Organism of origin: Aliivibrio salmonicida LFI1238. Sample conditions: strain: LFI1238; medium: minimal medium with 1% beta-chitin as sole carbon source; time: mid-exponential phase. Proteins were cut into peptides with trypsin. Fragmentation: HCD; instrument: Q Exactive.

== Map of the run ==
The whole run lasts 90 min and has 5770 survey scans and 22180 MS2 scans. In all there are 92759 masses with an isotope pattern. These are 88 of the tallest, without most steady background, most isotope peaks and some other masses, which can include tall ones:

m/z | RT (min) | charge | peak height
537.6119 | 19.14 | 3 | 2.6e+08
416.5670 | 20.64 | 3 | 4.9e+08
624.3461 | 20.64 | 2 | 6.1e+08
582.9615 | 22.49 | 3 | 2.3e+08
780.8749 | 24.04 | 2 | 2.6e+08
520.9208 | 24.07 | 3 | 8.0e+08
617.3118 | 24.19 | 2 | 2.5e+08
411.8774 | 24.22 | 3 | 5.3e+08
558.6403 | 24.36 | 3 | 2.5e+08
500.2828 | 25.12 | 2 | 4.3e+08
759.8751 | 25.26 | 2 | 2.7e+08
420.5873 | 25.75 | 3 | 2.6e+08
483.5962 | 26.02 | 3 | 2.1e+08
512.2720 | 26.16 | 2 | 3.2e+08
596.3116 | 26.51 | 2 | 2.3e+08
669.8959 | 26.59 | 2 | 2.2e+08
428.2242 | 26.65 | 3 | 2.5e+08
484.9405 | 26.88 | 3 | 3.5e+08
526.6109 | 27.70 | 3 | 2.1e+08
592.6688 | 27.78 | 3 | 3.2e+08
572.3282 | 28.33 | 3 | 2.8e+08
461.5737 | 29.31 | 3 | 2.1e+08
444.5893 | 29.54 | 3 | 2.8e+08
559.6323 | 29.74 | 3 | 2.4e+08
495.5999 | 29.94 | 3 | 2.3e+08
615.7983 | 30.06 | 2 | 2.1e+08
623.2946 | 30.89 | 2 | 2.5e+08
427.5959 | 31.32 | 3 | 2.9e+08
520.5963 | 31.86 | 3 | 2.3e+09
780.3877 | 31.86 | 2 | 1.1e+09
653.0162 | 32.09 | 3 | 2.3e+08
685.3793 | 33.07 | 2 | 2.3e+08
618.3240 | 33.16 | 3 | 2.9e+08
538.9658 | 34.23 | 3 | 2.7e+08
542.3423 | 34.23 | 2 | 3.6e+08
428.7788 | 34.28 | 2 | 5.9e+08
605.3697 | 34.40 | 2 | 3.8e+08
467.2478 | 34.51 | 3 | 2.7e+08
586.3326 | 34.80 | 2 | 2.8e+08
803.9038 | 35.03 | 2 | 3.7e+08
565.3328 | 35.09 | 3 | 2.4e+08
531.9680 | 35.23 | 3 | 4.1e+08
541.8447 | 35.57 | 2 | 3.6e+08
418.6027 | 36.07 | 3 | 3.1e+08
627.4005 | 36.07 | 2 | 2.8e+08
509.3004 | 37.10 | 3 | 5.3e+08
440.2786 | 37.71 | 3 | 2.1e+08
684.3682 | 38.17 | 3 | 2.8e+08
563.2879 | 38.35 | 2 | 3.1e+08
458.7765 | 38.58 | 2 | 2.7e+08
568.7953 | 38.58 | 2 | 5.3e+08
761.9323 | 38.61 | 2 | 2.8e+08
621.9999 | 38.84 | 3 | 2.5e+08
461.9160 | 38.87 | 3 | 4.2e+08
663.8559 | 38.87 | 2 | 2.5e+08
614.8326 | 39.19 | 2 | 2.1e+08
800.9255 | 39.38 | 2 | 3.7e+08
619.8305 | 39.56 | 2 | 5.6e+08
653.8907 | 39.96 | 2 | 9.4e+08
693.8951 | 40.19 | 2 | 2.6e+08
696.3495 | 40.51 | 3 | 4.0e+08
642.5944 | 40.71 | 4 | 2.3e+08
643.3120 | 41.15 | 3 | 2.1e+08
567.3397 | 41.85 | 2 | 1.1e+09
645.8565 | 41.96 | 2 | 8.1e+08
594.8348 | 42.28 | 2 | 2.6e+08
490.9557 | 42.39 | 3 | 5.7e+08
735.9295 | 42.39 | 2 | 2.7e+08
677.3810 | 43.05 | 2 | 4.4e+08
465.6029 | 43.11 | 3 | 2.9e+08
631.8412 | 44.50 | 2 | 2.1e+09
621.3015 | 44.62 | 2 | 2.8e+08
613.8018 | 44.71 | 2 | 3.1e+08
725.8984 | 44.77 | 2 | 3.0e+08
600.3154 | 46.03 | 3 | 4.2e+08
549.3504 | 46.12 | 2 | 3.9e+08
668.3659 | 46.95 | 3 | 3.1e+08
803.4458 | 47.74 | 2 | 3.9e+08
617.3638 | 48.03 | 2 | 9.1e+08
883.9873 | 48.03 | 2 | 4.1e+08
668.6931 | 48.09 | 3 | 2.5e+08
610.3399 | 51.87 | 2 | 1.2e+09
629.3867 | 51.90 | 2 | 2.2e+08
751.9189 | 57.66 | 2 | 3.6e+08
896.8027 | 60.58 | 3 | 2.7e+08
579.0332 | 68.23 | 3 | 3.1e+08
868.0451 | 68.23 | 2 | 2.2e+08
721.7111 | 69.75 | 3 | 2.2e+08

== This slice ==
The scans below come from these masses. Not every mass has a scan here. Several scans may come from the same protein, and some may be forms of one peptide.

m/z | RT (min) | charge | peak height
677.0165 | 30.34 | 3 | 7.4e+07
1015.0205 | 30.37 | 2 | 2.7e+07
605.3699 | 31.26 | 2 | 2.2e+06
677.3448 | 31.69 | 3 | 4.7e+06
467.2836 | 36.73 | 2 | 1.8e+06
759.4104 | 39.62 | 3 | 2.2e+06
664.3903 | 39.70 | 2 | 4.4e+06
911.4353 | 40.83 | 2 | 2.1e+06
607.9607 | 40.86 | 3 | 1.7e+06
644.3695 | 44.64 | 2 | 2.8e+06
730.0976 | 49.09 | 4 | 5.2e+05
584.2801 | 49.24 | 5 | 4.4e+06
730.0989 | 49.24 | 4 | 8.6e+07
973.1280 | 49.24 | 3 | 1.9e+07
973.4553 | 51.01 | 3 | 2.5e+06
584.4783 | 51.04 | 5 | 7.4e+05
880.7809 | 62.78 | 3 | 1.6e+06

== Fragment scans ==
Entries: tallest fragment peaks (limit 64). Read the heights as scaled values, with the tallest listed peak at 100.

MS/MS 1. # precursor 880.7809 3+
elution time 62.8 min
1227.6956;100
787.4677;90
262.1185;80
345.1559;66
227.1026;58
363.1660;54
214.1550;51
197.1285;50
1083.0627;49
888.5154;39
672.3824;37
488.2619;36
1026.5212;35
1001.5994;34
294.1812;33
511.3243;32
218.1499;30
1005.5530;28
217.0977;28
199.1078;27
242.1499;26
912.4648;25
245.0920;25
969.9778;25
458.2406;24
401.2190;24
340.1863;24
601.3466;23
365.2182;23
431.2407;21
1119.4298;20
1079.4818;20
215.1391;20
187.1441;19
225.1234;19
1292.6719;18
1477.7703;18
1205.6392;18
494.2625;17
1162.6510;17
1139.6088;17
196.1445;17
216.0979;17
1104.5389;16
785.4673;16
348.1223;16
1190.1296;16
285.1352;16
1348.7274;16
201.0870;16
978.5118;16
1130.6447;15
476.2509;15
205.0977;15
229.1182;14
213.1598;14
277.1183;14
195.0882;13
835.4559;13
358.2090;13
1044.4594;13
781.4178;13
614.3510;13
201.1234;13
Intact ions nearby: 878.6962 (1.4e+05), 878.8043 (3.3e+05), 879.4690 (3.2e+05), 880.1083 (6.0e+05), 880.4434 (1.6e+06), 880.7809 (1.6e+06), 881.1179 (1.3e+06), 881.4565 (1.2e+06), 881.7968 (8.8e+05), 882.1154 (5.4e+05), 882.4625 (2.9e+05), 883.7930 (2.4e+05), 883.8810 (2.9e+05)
Top candidate: QLGFESEAEAVEWAQKELVEFAK selected as M+2, probability 90%
From: DUF3622 domain-containing protein (VSAL_I0756, B6EH14)
Assignments:
- a2, 214.1550
- y2, 218.1499
- b2, 242.1499
- y3, 365.2182
- b2-17, 225.1234
- y12, 1477.7703
- y4, 494.2625
- y10, 1162.6510
- y11, 1348.7274
- y4-18, 476.2509
- y7, 835.4559
- b10-18, 1044.4594
- y2-17, 201.1234
Another precursor seems to contribute: DC[Carbamidomethyl]NEKLFTAWFPELTPTTLVTR [z=3] - y7 787.4677, y8 888.5154, y9 1001.5994, b9 1079.4818, y10 1130.6447, y11 1227.6956

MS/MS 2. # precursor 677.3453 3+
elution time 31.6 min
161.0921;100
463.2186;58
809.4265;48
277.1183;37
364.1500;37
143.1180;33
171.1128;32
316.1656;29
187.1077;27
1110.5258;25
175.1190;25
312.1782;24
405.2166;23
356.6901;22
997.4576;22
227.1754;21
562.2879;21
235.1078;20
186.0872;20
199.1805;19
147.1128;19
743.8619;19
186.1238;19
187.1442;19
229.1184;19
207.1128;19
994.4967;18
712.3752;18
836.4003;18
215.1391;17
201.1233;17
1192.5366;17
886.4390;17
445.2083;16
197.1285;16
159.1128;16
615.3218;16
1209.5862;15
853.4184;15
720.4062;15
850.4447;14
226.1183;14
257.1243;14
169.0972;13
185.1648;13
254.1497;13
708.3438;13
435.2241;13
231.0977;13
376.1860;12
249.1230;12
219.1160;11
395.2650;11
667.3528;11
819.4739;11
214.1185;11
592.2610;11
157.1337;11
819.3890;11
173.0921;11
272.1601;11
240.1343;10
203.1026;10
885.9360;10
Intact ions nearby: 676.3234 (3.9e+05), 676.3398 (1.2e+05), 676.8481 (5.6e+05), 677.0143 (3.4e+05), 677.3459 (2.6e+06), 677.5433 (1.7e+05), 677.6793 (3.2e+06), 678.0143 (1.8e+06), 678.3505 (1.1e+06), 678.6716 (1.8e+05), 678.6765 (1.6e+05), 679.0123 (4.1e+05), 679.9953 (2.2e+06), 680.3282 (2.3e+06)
Top candidate: VSFEVEQGQ[Deamidated]KGPQAANVVAA, probability 45% / VSFEVEQGQKGPQ[Deamidated]AANVVAA, probability 40%
From: a variant or close relative of Cold shock protein (cspV, B6EP01)
Assignments under the best match:
- y2, 161.0921
- b4, 463.2186
- internal SFE, 364.1500
- b3-18, 316.1656
- b2, 187.1077
- b5, 562.2879
- b14^2, 743.8619
- b16^2, 836.4003
- b17^2+i, 886.4390
- b4-18, 445.2083
- a2, 159.1128
- internal AAN, 257.1243
- b2-18, 169.0972
- b13^2, 708.3438
- a4, 435.2241
- internal FEV, 376.1860
- b7, 819.3890
- b17^2, 885.9360

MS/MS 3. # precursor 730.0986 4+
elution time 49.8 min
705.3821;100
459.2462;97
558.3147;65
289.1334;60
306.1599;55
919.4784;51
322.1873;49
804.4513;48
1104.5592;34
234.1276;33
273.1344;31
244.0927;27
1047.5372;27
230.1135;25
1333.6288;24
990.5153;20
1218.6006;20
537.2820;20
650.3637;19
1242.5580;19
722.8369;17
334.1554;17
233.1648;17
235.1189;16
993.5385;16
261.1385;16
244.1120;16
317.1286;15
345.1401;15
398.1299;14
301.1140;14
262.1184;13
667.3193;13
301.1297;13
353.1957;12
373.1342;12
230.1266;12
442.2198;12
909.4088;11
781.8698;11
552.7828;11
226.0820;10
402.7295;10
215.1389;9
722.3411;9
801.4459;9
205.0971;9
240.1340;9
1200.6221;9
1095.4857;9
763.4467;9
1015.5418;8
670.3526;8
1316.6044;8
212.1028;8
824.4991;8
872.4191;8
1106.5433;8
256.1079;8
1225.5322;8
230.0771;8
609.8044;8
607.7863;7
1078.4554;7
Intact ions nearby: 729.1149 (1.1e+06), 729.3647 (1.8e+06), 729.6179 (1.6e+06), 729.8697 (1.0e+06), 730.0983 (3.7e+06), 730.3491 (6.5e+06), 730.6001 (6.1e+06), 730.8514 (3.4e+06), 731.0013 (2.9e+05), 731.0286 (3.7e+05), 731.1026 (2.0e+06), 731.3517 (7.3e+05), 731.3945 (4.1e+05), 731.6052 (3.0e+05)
Top candidate: WFNEEKGFGFITQDNGGADVFVHFR, probability 99%
From: Cold shock protein (cspV, B6EP01)
Assignments:
- y5, 705.3821
- y3, 459.2462
- y4, 558.3147
- a2, 306.1599
- y7, 919.4784
- y2, 322.1873
- y6, 804.4513
- y10, 1104.5592
- internal NE, 244.0927
- y9, 1047.5372
- internal TQ, 230.1135
- y12, 1333.6288
- y8, 990.5153
- y11, 1218.6006
- b10, 1242.5580
- y13-17^2, 722.8369
- b2, 334.1554
- internal TQD, 345.1401
- internal GGAD, 301.1140
- internal FN, 262.1184
- y12^2, 667.3193
- y5^2, 353.1957
- internal NEE, 373.1342
- y3^2, 230.1266
- y3-17, 442.2198
- y14^2, 781.8698
- y10^2, 552.7828
- internal NE-18, 226.0820
- y6^2, 402.7295
- internal IT, 215.1389
- y13-18^2, 722.3411
- internal GF, 205.0971
- b9, 1095.4857
- y12-17, 1316.6044
- internal TQ-18, 212.1028
- y20^2, 1106.5433
- b10-17, 1225.5322
- internal DN, 230.0771
- y11^2, 609.8044
- b9-17, 1078.4554

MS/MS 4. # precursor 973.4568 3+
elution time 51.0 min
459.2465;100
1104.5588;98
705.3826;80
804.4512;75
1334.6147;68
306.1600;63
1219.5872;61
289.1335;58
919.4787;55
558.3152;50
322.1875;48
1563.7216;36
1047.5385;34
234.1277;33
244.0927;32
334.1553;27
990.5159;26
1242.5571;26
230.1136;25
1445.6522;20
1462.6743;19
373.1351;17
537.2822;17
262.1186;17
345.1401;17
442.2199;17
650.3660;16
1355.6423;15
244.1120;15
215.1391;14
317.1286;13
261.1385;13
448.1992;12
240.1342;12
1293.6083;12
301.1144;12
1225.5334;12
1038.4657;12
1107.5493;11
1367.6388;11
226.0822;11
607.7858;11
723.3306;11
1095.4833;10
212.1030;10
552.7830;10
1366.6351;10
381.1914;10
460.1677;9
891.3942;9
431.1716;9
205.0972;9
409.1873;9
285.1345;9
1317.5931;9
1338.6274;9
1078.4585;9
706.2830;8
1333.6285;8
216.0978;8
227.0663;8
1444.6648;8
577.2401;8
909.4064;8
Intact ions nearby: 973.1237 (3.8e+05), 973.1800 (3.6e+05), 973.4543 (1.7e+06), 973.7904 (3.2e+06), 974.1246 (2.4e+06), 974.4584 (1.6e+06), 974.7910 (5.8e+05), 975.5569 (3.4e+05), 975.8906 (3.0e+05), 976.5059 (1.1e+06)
Relative to scan 3, this peptide measures about 0.98 Da heavier. The peaks in common include that scan's y4, y5, y6, y7, y8, y9, y10 and y10^2. Moved by the same mass: that scan's y11 to 1219.5872, y12 to 1334.6147.
Top candidate: WFNEEKGFGFITQDN[Deamidated]GGADVFVHFR, probability 99%
From: Cold shock protein (cspV, B6EP01)
Assignments:
- y3, 459.2465
- y10, 1104.5588
- y5, 705.3826
- y6, 804.4512
- y12, 1334.6147
- a2, 306.1600
- y11, 1219.5872
- y7, 919.4787
- y4, 558.3152
- y2, 322.1875
- y14, 1563.7216
- y9, 1047.5385
- internal NE, 244.0927
- b2, 334.1553
- y8, 990.5159
- b10, 1242.5571
- internal TQ, 230.1136
- y13-17, 1445.6522
- y13, 1462.6743
- internal NEE, 373.1351
- internal FN, 262.1186
- internal TQD, 345.1401
- y3-17, 442.2199
- b11, 1355.6423
- internal IT, 215.1391
- b3, 448.1992
- internal N[Deamidated]GGA, 301.1144
- b10-17, 1225.5334
- b8, 1038.4657
- internal NE-18, 226.0822
- y13-17^2, 723.3306
- b9, 1095.4833
- internal TQ-18, 212.1030
- y10^2, 552.7830
- y24^2, 1366.6351
- internal TQDN[Deamidated], 460.1677
- b7, 891.3942
- b3-17, 431.1716
- internal GF, 205.0972
- internal GFGF, 409.1873
- internal HF, 285.1345
- y12-17, 1317.5931
- b11-17, 1338.6274
- b9-17, 1078.4585
- b5, 706.2830
- internal NE-28, 216.0978
- y13-18, 1444.6648
- b4, 577.2401

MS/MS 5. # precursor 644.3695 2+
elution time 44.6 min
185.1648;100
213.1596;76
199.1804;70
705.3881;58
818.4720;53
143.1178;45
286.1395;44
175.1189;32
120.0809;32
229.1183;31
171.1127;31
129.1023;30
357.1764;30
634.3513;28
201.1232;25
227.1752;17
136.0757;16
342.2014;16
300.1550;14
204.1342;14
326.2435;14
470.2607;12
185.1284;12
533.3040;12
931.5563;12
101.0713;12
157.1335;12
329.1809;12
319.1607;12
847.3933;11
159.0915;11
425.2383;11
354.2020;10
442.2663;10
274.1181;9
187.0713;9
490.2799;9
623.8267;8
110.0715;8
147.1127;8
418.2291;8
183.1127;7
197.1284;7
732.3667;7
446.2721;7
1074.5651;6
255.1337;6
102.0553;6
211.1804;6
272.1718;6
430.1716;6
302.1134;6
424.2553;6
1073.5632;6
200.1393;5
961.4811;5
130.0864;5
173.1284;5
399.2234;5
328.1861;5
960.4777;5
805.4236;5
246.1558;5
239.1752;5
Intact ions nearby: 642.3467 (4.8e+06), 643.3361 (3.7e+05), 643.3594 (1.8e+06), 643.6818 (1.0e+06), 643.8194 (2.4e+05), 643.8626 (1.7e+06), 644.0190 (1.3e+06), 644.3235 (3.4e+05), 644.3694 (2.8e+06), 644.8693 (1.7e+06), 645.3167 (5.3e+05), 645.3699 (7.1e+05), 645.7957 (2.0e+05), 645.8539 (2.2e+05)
Top candidate: GLDALLATSSLAR, probability 99%
From: Probable chromosome-partitioning protein ParB (VSAL_I3067, B6EHU5)
Assignments:
- y7, 705.3881
- y8, 818.4720
- a2, 143.1178
- b3, 286.1395
- y1, 175.1189
- b2, 171.1127
- b4, 357.1764
- y6, 634.3513
- internal LDA, 300.1550
- b5, 470.2607
- y5, 533.3040
- y9, 931.5563
- a4, 329.1809
- a5, 442.2663
- y4, 446.2721
- y2, 246.1558

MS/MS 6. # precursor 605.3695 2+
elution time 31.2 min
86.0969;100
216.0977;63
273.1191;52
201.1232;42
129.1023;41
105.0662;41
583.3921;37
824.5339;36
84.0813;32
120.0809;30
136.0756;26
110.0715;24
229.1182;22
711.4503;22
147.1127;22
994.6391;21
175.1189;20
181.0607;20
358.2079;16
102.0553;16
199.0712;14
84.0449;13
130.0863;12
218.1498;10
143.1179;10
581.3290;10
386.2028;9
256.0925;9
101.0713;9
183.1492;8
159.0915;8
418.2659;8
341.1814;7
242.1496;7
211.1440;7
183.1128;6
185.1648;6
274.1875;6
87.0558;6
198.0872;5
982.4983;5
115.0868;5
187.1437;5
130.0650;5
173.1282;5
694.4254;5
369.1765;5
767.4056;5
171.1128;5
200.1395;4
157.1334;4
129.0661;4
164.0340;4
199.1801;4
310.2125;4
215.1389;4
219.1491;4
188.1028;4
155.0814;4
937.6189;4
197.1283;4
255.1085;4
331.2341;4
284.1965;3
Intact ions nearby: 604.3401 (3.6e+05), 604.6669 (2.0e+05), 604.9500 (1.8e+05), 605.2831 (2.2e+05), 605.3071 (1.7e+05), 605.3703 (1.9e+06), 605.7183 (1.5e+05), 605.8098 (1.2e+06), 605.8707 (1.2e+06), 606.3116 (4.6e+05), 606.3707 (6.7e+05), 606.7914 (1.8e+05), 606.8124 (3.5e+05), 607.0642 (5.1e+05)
Top candidate: SQGIIQPIVVR, probability 99%
From: Probable chromosome-partitioning protein ParB (VSAL_I3067, B6EHU5)
Assignments:
- imm. L/I, 86.0969
- b2, 216.0977
- b3, 273.1191
- y5, 583.3921
- y7, 824.5339
- y6, 711.4503
- y9, 994.6391
- y1, 175.1189
- a4, 358.2079
- b2-17, 199.0712
- imm. Q-17, 84.0449
- internal GI-28, 143.1179
- b4, 386.2028
- b3-17, 256.0925
- imm. Q, 101.0713
- internal PI-28, 183.1492
- internal IQ, 242.1496
- internal PI, 211.1440
- y2, 274.1875
- b2-18, 198.0872
- y6-17, 694.4254
- b4-17, 369.1765
- internal GI, 171.1128
- internal PIV, 310.2125
- a2, 188.1028
- y8, 937.6189
- b3-18, 255.1085
- internal GII, 284.1965
Another precursor seems to contribute: VETNWYSLAK [z=2] - y1 147.1127, y2 218.1498, b2 229.1182, y3 331.2341, y4 418.2659, y5 581.3290, y6 767.4056, y8 982.4983

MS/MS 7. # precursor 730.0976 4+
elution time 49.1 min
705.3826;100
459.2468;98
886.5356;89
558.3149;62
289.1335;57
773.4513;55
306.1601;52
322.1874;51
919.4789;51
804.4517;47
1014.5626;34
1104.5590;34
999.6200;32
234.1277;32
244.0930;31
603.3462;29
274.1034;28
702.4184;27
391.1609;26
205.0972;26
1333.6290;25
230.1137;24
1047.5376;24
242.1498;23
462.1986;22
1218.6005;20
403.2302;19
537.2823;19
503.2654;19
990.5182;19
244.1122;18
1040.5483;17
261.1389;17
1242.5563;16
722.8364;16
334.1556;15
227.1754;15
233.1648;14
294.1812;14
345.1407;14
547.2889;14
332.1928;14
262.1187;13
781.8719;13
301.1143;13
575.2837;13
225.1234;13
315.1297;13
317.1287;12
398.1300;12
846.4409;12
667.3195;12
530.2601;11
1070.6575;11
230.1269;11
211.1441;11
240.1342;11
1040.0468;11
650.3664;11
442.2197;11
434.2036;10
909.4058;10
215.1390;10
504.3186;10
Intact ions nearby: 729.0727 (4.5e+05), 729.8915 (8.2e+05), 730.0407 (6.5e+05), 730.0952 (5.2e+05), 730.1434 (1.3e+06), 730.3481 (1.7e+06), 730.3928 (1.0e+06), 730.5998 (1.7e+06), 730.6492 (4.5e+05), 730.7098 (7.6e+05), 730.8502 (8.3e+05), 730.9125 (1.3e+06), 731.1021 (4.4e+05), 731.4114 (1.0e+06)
Same precursor as scan 3. Recurring here: that scan's y7, y8, y9, y10, y11, y12, y12^2 and y14^2.
Top candidate: WFNEEKGFGFITQDNGGADVFVHFR, probability 99%
From: Cold shock protein (cspV, B6EP01)
Assignments:
- y5, 705.3826
- y3, 459.2468
- y4, 558.3149
- a2, 306.1601
- y2, 322.1874
- y7, 919.4789
- y6, 804.4517
- y10, 1104.5590
- internal NE, 244.0930
- internal FNE, 391.1609
- internal GF, 205.0972
- y12, 1333.6290
- internal TQ, 230.1137
- y9, 1047.5376
- y11, 1218.6005
- y8, 990.5182
- b10, 1242.5563
- y13-17^2, 722.8364
- b2, 334.1556
- internal TQD, 345.1407
- internal FN, 262.1187
- y14^2, 781.8719
- internal GGAD, 301.1143
- y12^2, 667.3195
- y3^2, 230.1269
- y3-17, 442.2197
- internal IT, 215.1390

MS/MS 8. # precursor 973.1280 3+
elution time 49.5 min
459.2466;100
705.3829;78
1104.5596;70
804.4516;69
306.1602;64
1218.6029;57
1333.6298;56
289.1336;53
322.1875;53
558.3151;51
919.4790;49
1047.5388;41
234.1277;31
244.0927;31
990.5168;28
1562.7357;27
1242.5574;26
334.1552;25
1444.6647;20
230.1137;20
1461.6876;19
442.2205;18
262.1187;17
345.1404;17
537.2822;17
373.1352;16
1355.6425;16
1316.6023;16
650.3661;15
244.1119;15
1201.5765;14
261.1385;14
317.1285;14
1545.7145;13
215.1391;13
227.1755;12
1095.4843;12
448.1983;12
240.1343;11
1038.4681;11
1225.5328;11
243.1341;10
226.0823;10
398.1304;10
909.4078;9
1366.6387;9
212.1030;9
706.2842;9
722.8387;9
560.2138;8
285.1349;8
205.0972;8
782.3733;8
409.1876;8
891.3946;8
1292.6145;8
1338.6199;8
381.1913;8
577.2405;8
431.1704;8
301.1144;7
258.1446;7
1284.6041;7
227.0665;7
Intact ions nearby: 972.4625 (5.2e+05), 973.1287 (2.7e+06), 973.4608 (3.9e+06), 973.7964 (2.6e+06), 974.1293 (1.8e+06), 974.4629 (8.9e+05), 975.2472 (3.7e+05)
The same neutral mass as scan 7, in a different charge state and at about the same time. Recurring here: scan 7's y5, y6, y7, y8, y9, y10, y11 and y12.
Top candidate: WFNEEKGFGFITQDNGGADVFVHFR, probability 99%
From: Cold shock protein (cspV, B6EP01)
Assignments:
- y3, 459.2466
- y5, 705.3829
- y10, 1104.5596
- y6, 804.4516
- a2, 306.1602
- y11, 1218.6029
- y12, 1333.6298
- y2, 322.1875
- y4, 558.3151
- y7, 919.4790
- y9, 1047.5388
- internal NE, 244.0927
- y8, 990.5168
- y14, 1562.7357
- b10, 1242.5574
- b2, 334.1552
- y13-17, 1444.6647
- internal TQ, 230.1137
- y13, 1461.6876
- y3-17, 442.2205
- internal FN, 262.1187
- internal TQD, 345.1404
- internal NEE, 373.1352
- b11, 1355.6425
- y12-17, 1316.6023
- y11-17, 1201.5765
- y14-17, 1545.7145
- internal IT, 215.1391
- b9, 1095.4843
- b3, 448.1983
- internal EK-18, 240.1343
- b8, 1038.4681
- b10-17, 1225.5328
- internal NE-18, 226.0823
- internal TQ-18, 212.1030
- b5, 706.2842
- y13-17^2, 722.8387
- b4-17, 560.2138
- internal HF, 285.1349
- internal GF, 205.0972
- internal GFGF, 409.1876
- b7, 891.3946
- y23^2, 1292.6145
- b11-17, 1338.6199
- b4, 577.2405
- b3-17, 431.1704
- internal GGAD, 301.1144
- internal EK, 258.1446

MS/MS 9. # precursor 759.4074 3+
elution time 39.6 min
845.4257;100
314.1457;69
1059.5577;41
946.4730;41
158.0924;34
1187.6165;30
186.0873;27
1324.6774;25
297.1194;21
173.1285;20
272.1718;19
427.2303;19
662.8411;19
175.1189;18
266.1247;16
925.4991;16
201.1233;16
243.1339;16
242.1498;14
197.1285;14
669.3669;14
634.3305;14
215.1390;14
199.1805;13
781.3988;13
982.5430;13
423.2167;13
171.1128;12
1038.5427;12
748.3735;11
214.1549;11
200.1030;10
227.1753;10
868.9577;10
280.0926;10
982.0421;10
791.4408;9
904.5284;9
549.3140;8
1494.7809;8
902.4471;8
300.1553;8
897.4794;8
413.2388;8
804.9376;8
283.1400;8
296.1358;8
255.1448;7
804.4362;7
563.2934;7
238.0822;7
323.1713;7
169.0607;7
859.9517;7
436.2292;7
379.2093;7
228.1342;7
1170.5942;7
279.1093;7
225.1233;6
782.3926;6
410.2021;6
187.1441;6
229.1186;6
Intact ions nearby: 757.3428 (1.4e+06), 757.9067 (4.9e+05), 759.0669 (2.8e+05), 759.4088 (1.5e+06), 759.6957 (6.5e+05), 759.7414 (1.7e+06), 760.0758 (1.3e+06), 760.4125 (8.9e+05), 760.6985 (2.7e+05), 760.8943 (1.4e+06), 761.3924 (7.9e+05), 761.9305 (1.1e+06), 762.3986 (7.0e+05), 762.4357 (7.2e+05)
Top candidate: NAQLIELGIHQLTPGQYQPR, probability 99%
From: Probable chromosome-partitioning protein ParB (VSAL_I3067, B6EHU5)
Assignments:
- y7, 845.4257
- b3, 314.1457
- y9, 1059.5577
- y8, 946.4730
- a2, 158.0924
- y10, 1187.6165
- b2, 186.0873
- y11, 1324.6774
- b3-17, 297.1194
- y2, 272.1718
- b4, 427.2303
- y11^2, 662.8411
- y1, 175.1189
- internal HQ, 266.1247
- y16^2, 925.4991
- internal IE, 243.1339
- internal QL, 242.1498
- internal LT-18, 197.1285
- internal LT, 215.1390
- internal LI-28, 199.1805
- y17^2+i, 982.5430
- y7^2, 423.2167
- internal LG, 171.1128
- y6, 748.3735
- internal QL-28, 214.1549
- internal AQ, 200.1030
- internal LI, 227.1753
- y15^2, 868.9577
- y17^2, 982.0421
- y13, 1494.7809
- internal ELG, 300.1553
- internal IELG, 413.2388
- y14^2+i, 804.9376
- internal PGQ, 283.1400
- b3-18, 296.1358
- y2-17, 255.1448
- y14^2, 804.4362
- y4, 563.2934
- b2-17, 169.0607
- y15-18^2, 859.9517
- internal GIHQ, 436.2292
- internal IHQ, 379.2093
- y10-17, 1170.5942
- internal IE-18, 225.1233
- b4-17, 410.2021
- internal LT-28, 187.1441

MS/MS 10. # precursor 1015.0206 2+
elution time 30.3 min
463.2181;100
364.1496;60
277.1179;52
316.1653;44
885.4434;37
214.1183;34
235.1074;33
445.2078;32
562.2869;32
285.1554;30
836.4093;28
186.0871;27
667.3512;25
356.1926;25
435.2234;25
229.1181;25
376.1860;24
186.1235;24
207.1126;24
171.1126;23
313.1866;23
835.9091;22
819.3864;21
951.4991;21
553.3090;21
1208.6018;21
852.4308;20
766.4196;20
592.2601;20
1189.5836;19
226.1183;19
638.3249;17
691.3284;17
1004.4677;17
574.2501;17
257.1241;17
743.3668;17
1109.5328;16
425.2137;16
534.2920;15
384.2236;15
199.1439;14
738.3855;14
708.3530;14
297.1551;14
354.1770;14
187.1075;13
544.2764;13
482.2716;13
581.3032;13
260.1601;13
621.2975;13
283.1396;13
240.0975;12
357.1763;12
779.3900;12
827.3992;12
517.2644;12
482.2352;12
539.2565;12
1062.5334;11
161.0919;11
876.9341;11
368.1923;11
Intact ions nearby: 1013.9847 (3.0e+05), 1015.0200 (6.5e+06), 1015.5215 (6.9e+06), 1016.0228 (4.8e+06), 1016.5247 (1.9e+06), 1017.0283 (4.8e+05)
Top candidate: VSFEVEQGQKGPQAANVVAA, probability 99%
From: a variant or close relative of Cold shock protein (cspV, B6EP01)
Assignments:
- b4, 463.2181
- internal SFE, 364.1496
- b3-18, 316.1653
- b17^2, 885.4434
- b4-18, 445.2078
- b5, 562.2869
- internal ANV, 285.1554
- b16^2+i, 836.4093
- internal AANV, 356.1926
- a4, 435.2234
- internal FEV, 376.1860
- internal NVV, 313.1866
- b16^2, 835.9091
- b7, 819.3864
- b11, 1189.5836
- b6, 691.3284
- b9, 1004.4677
- internal AAN, 257.1241
- b14^2, 743.3668
- a5, 534.2920
- internal ANVV, 384.2236
- internal PQA, 297.1551
- internal GPQA, 354.1770
- b2, 187.1075
- b5-18, 544.2764
- internal PQAANV, 581.3032
- y3, 260.1601
- internal GPQ, 283.1396
- internal VEQ, 357.1763
- b16-17^2, 827.3992
- internal PQAAN, 482.2352
- y2, 161.0919
- b17-17^2, 876.9341
- internal PQAA, 368.1923

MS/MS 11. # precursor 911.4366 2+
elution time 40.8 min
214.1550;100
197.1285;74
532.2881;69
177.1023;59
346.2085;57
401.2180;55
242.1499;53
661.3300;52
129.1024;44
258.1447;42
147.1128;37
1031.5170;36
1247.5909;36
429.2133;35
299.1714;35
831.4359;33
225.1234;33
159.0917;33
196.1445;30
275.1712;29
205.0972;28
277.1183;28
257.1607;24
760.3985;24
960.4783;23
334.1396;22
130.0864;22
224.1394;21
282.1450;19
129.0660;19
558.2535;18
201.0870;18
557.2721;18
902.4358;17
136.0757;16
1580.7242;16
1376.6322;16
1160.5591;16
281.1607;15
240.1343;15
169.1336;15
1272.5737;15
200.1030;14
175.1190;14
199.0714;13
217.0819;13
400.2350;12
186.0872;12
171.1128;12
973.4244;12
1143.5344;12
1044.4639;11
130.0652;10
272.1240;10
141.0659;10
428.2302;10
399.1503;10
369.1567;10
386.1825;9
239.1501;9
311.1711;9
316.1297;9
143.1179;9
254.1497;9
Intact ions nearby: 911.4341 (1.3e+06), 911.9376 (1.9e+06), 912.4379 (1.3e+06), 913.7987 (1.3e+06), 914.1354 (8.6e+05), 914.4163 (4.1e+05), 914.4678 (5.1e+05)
Top candidate: QLGFESEAEAVEWAQK, probability 99%
From: DUF3622 domain-containing protein (VSAL_I0756, B6EH14)
Assignments:
- a2, 214.1550
- y4, 532.2881
- internal GF-28, 177.1023
- y3, 346.2085
- b2, 242.1499
- y5, 661.3300
- y1-18, 129.1024
- y2-17, 258.1447
- y1, 147.1128
- y9, 1031.5170
- y11, 1247.5909
- b4-17, 429.2133
- b3, 299.1714
- y7, 831.4359
- b2-17, 225.1234
- imm. W, 159.0917
- y2, 275.1712
- internal GF, 205.0972
- internal FE, 277.1183
- y2-18, 257.1607
- y6, 760.3985
- y8, 960.4783
- internal GFE, 334.1396
- y1-17, 130.0864
- b2-18, 224.1394
- b3-17, 282.1450
- b5-17, 558.2535
- internal EA, 201.0870
- b5-18, 557.2721
- p-18^2, 902.4358
- y14, 1580.7242
- y12, 1376.6322
- y10, 1160.5591
- b3-18, 281.1607
- b12-18, 1272.5737
- internal AQ, 200.1030
- internal ES-18, 199.0714
- internal ES, 217.0819
- internal LG, 171.1128
- b9-18, 973.4244
- b11-18, 1143.5344
- b10-18, 1044.4639
- internal AEA, 272.1240
- b4-18, 428.2302
- internal WAQ, 386.1825
- internal EW, 316.1297
- internal LG-28, 143.1179

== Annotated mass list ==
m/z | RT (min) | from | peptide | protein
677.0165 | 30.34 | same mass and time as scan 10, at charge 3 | VSFEVEQGQKGPQAANVVAA | a variant or close relative of cspV
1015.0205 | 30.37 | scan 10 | VSFEVEQGQKGPQAANVVAA | a variant or close relative of cspV
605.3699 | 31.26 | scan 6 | SQGIIQPIVVR | Probable chromosome-partitioning protein ParB (B6EHU5)
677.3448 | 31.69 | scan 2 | VSFEVEQGQ[Deamidated]KGPQAANVVAA (site uncertain) | a variant or close relative of cspV
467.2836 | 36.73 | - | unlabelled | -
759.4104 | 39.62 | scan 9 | NAQLIELGIHQLTPGQYQPR | Probable chromosome-partitioning protein ParB (B6EHU5)
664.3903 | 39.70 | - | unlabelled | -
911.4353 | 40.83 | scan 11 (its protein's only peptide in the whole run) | QLGFESEAEAVEWAQK | DUF3622 domain-containing protein (B6EH14) (rests on one peptide)
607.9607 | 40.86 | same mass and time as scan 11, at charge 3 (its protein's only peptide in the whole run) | QLGFESEAEAVEWAQK | DUF3622 domain-containing protein (B6EH14) (rests on one peptide)
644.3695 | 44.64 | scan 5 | GLDALLATSSLAR | Probable chromosome-partitioning protein ParB (B6EHU5)
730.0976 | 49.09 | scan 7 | WFNEEKGFGFITQDNGGADVFVHFR | cspV
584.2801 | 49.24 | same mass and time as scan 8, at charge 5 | WFNEEKGFGFITQDNGGADVFVHFR | cspV
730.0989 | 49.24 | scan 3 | WFNEEKGFGFITQDNGGADVFVHFR | cspV
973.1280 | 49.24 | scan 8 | WFNEEKGFGFITQDNGGADVFVHFR | cspV
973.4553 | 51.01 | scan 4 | WFNEEKGFGFITQDN[Deamidated]GGADVFVHFR | cspV
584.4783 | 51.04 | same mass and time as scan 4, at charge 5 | WFNEEKGFGFITQDN[Deamidated]GGADVFVHFR | cspV
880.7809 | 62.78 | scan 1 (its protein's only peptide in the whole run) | QLGFESEAEAVEWAQKELVEFAK selected as M+2 | DUF3622 domain-containing protein (B6EH14) (rests on one peptide)

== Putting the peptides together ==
- Scans 1 and 11: 2 peptides of DUF3622 domain-containing protein (VSAL_I0756, B6EH14). These scans cover residues 34-56 of its 108 residues.
- Scans 2, 3, 4, 7, 8 and 10: 2 peptides of Cold shock protein (cspV, B6EP01) or of its close relatives.
- Scans 5, 6 and 9: 3 peptides of Probable chromosome-partitioning protein ParB (VSAL_I3067, B6EHU5). These scans cover residues 10-22, 37-56 and 73-83 of its 294 residues.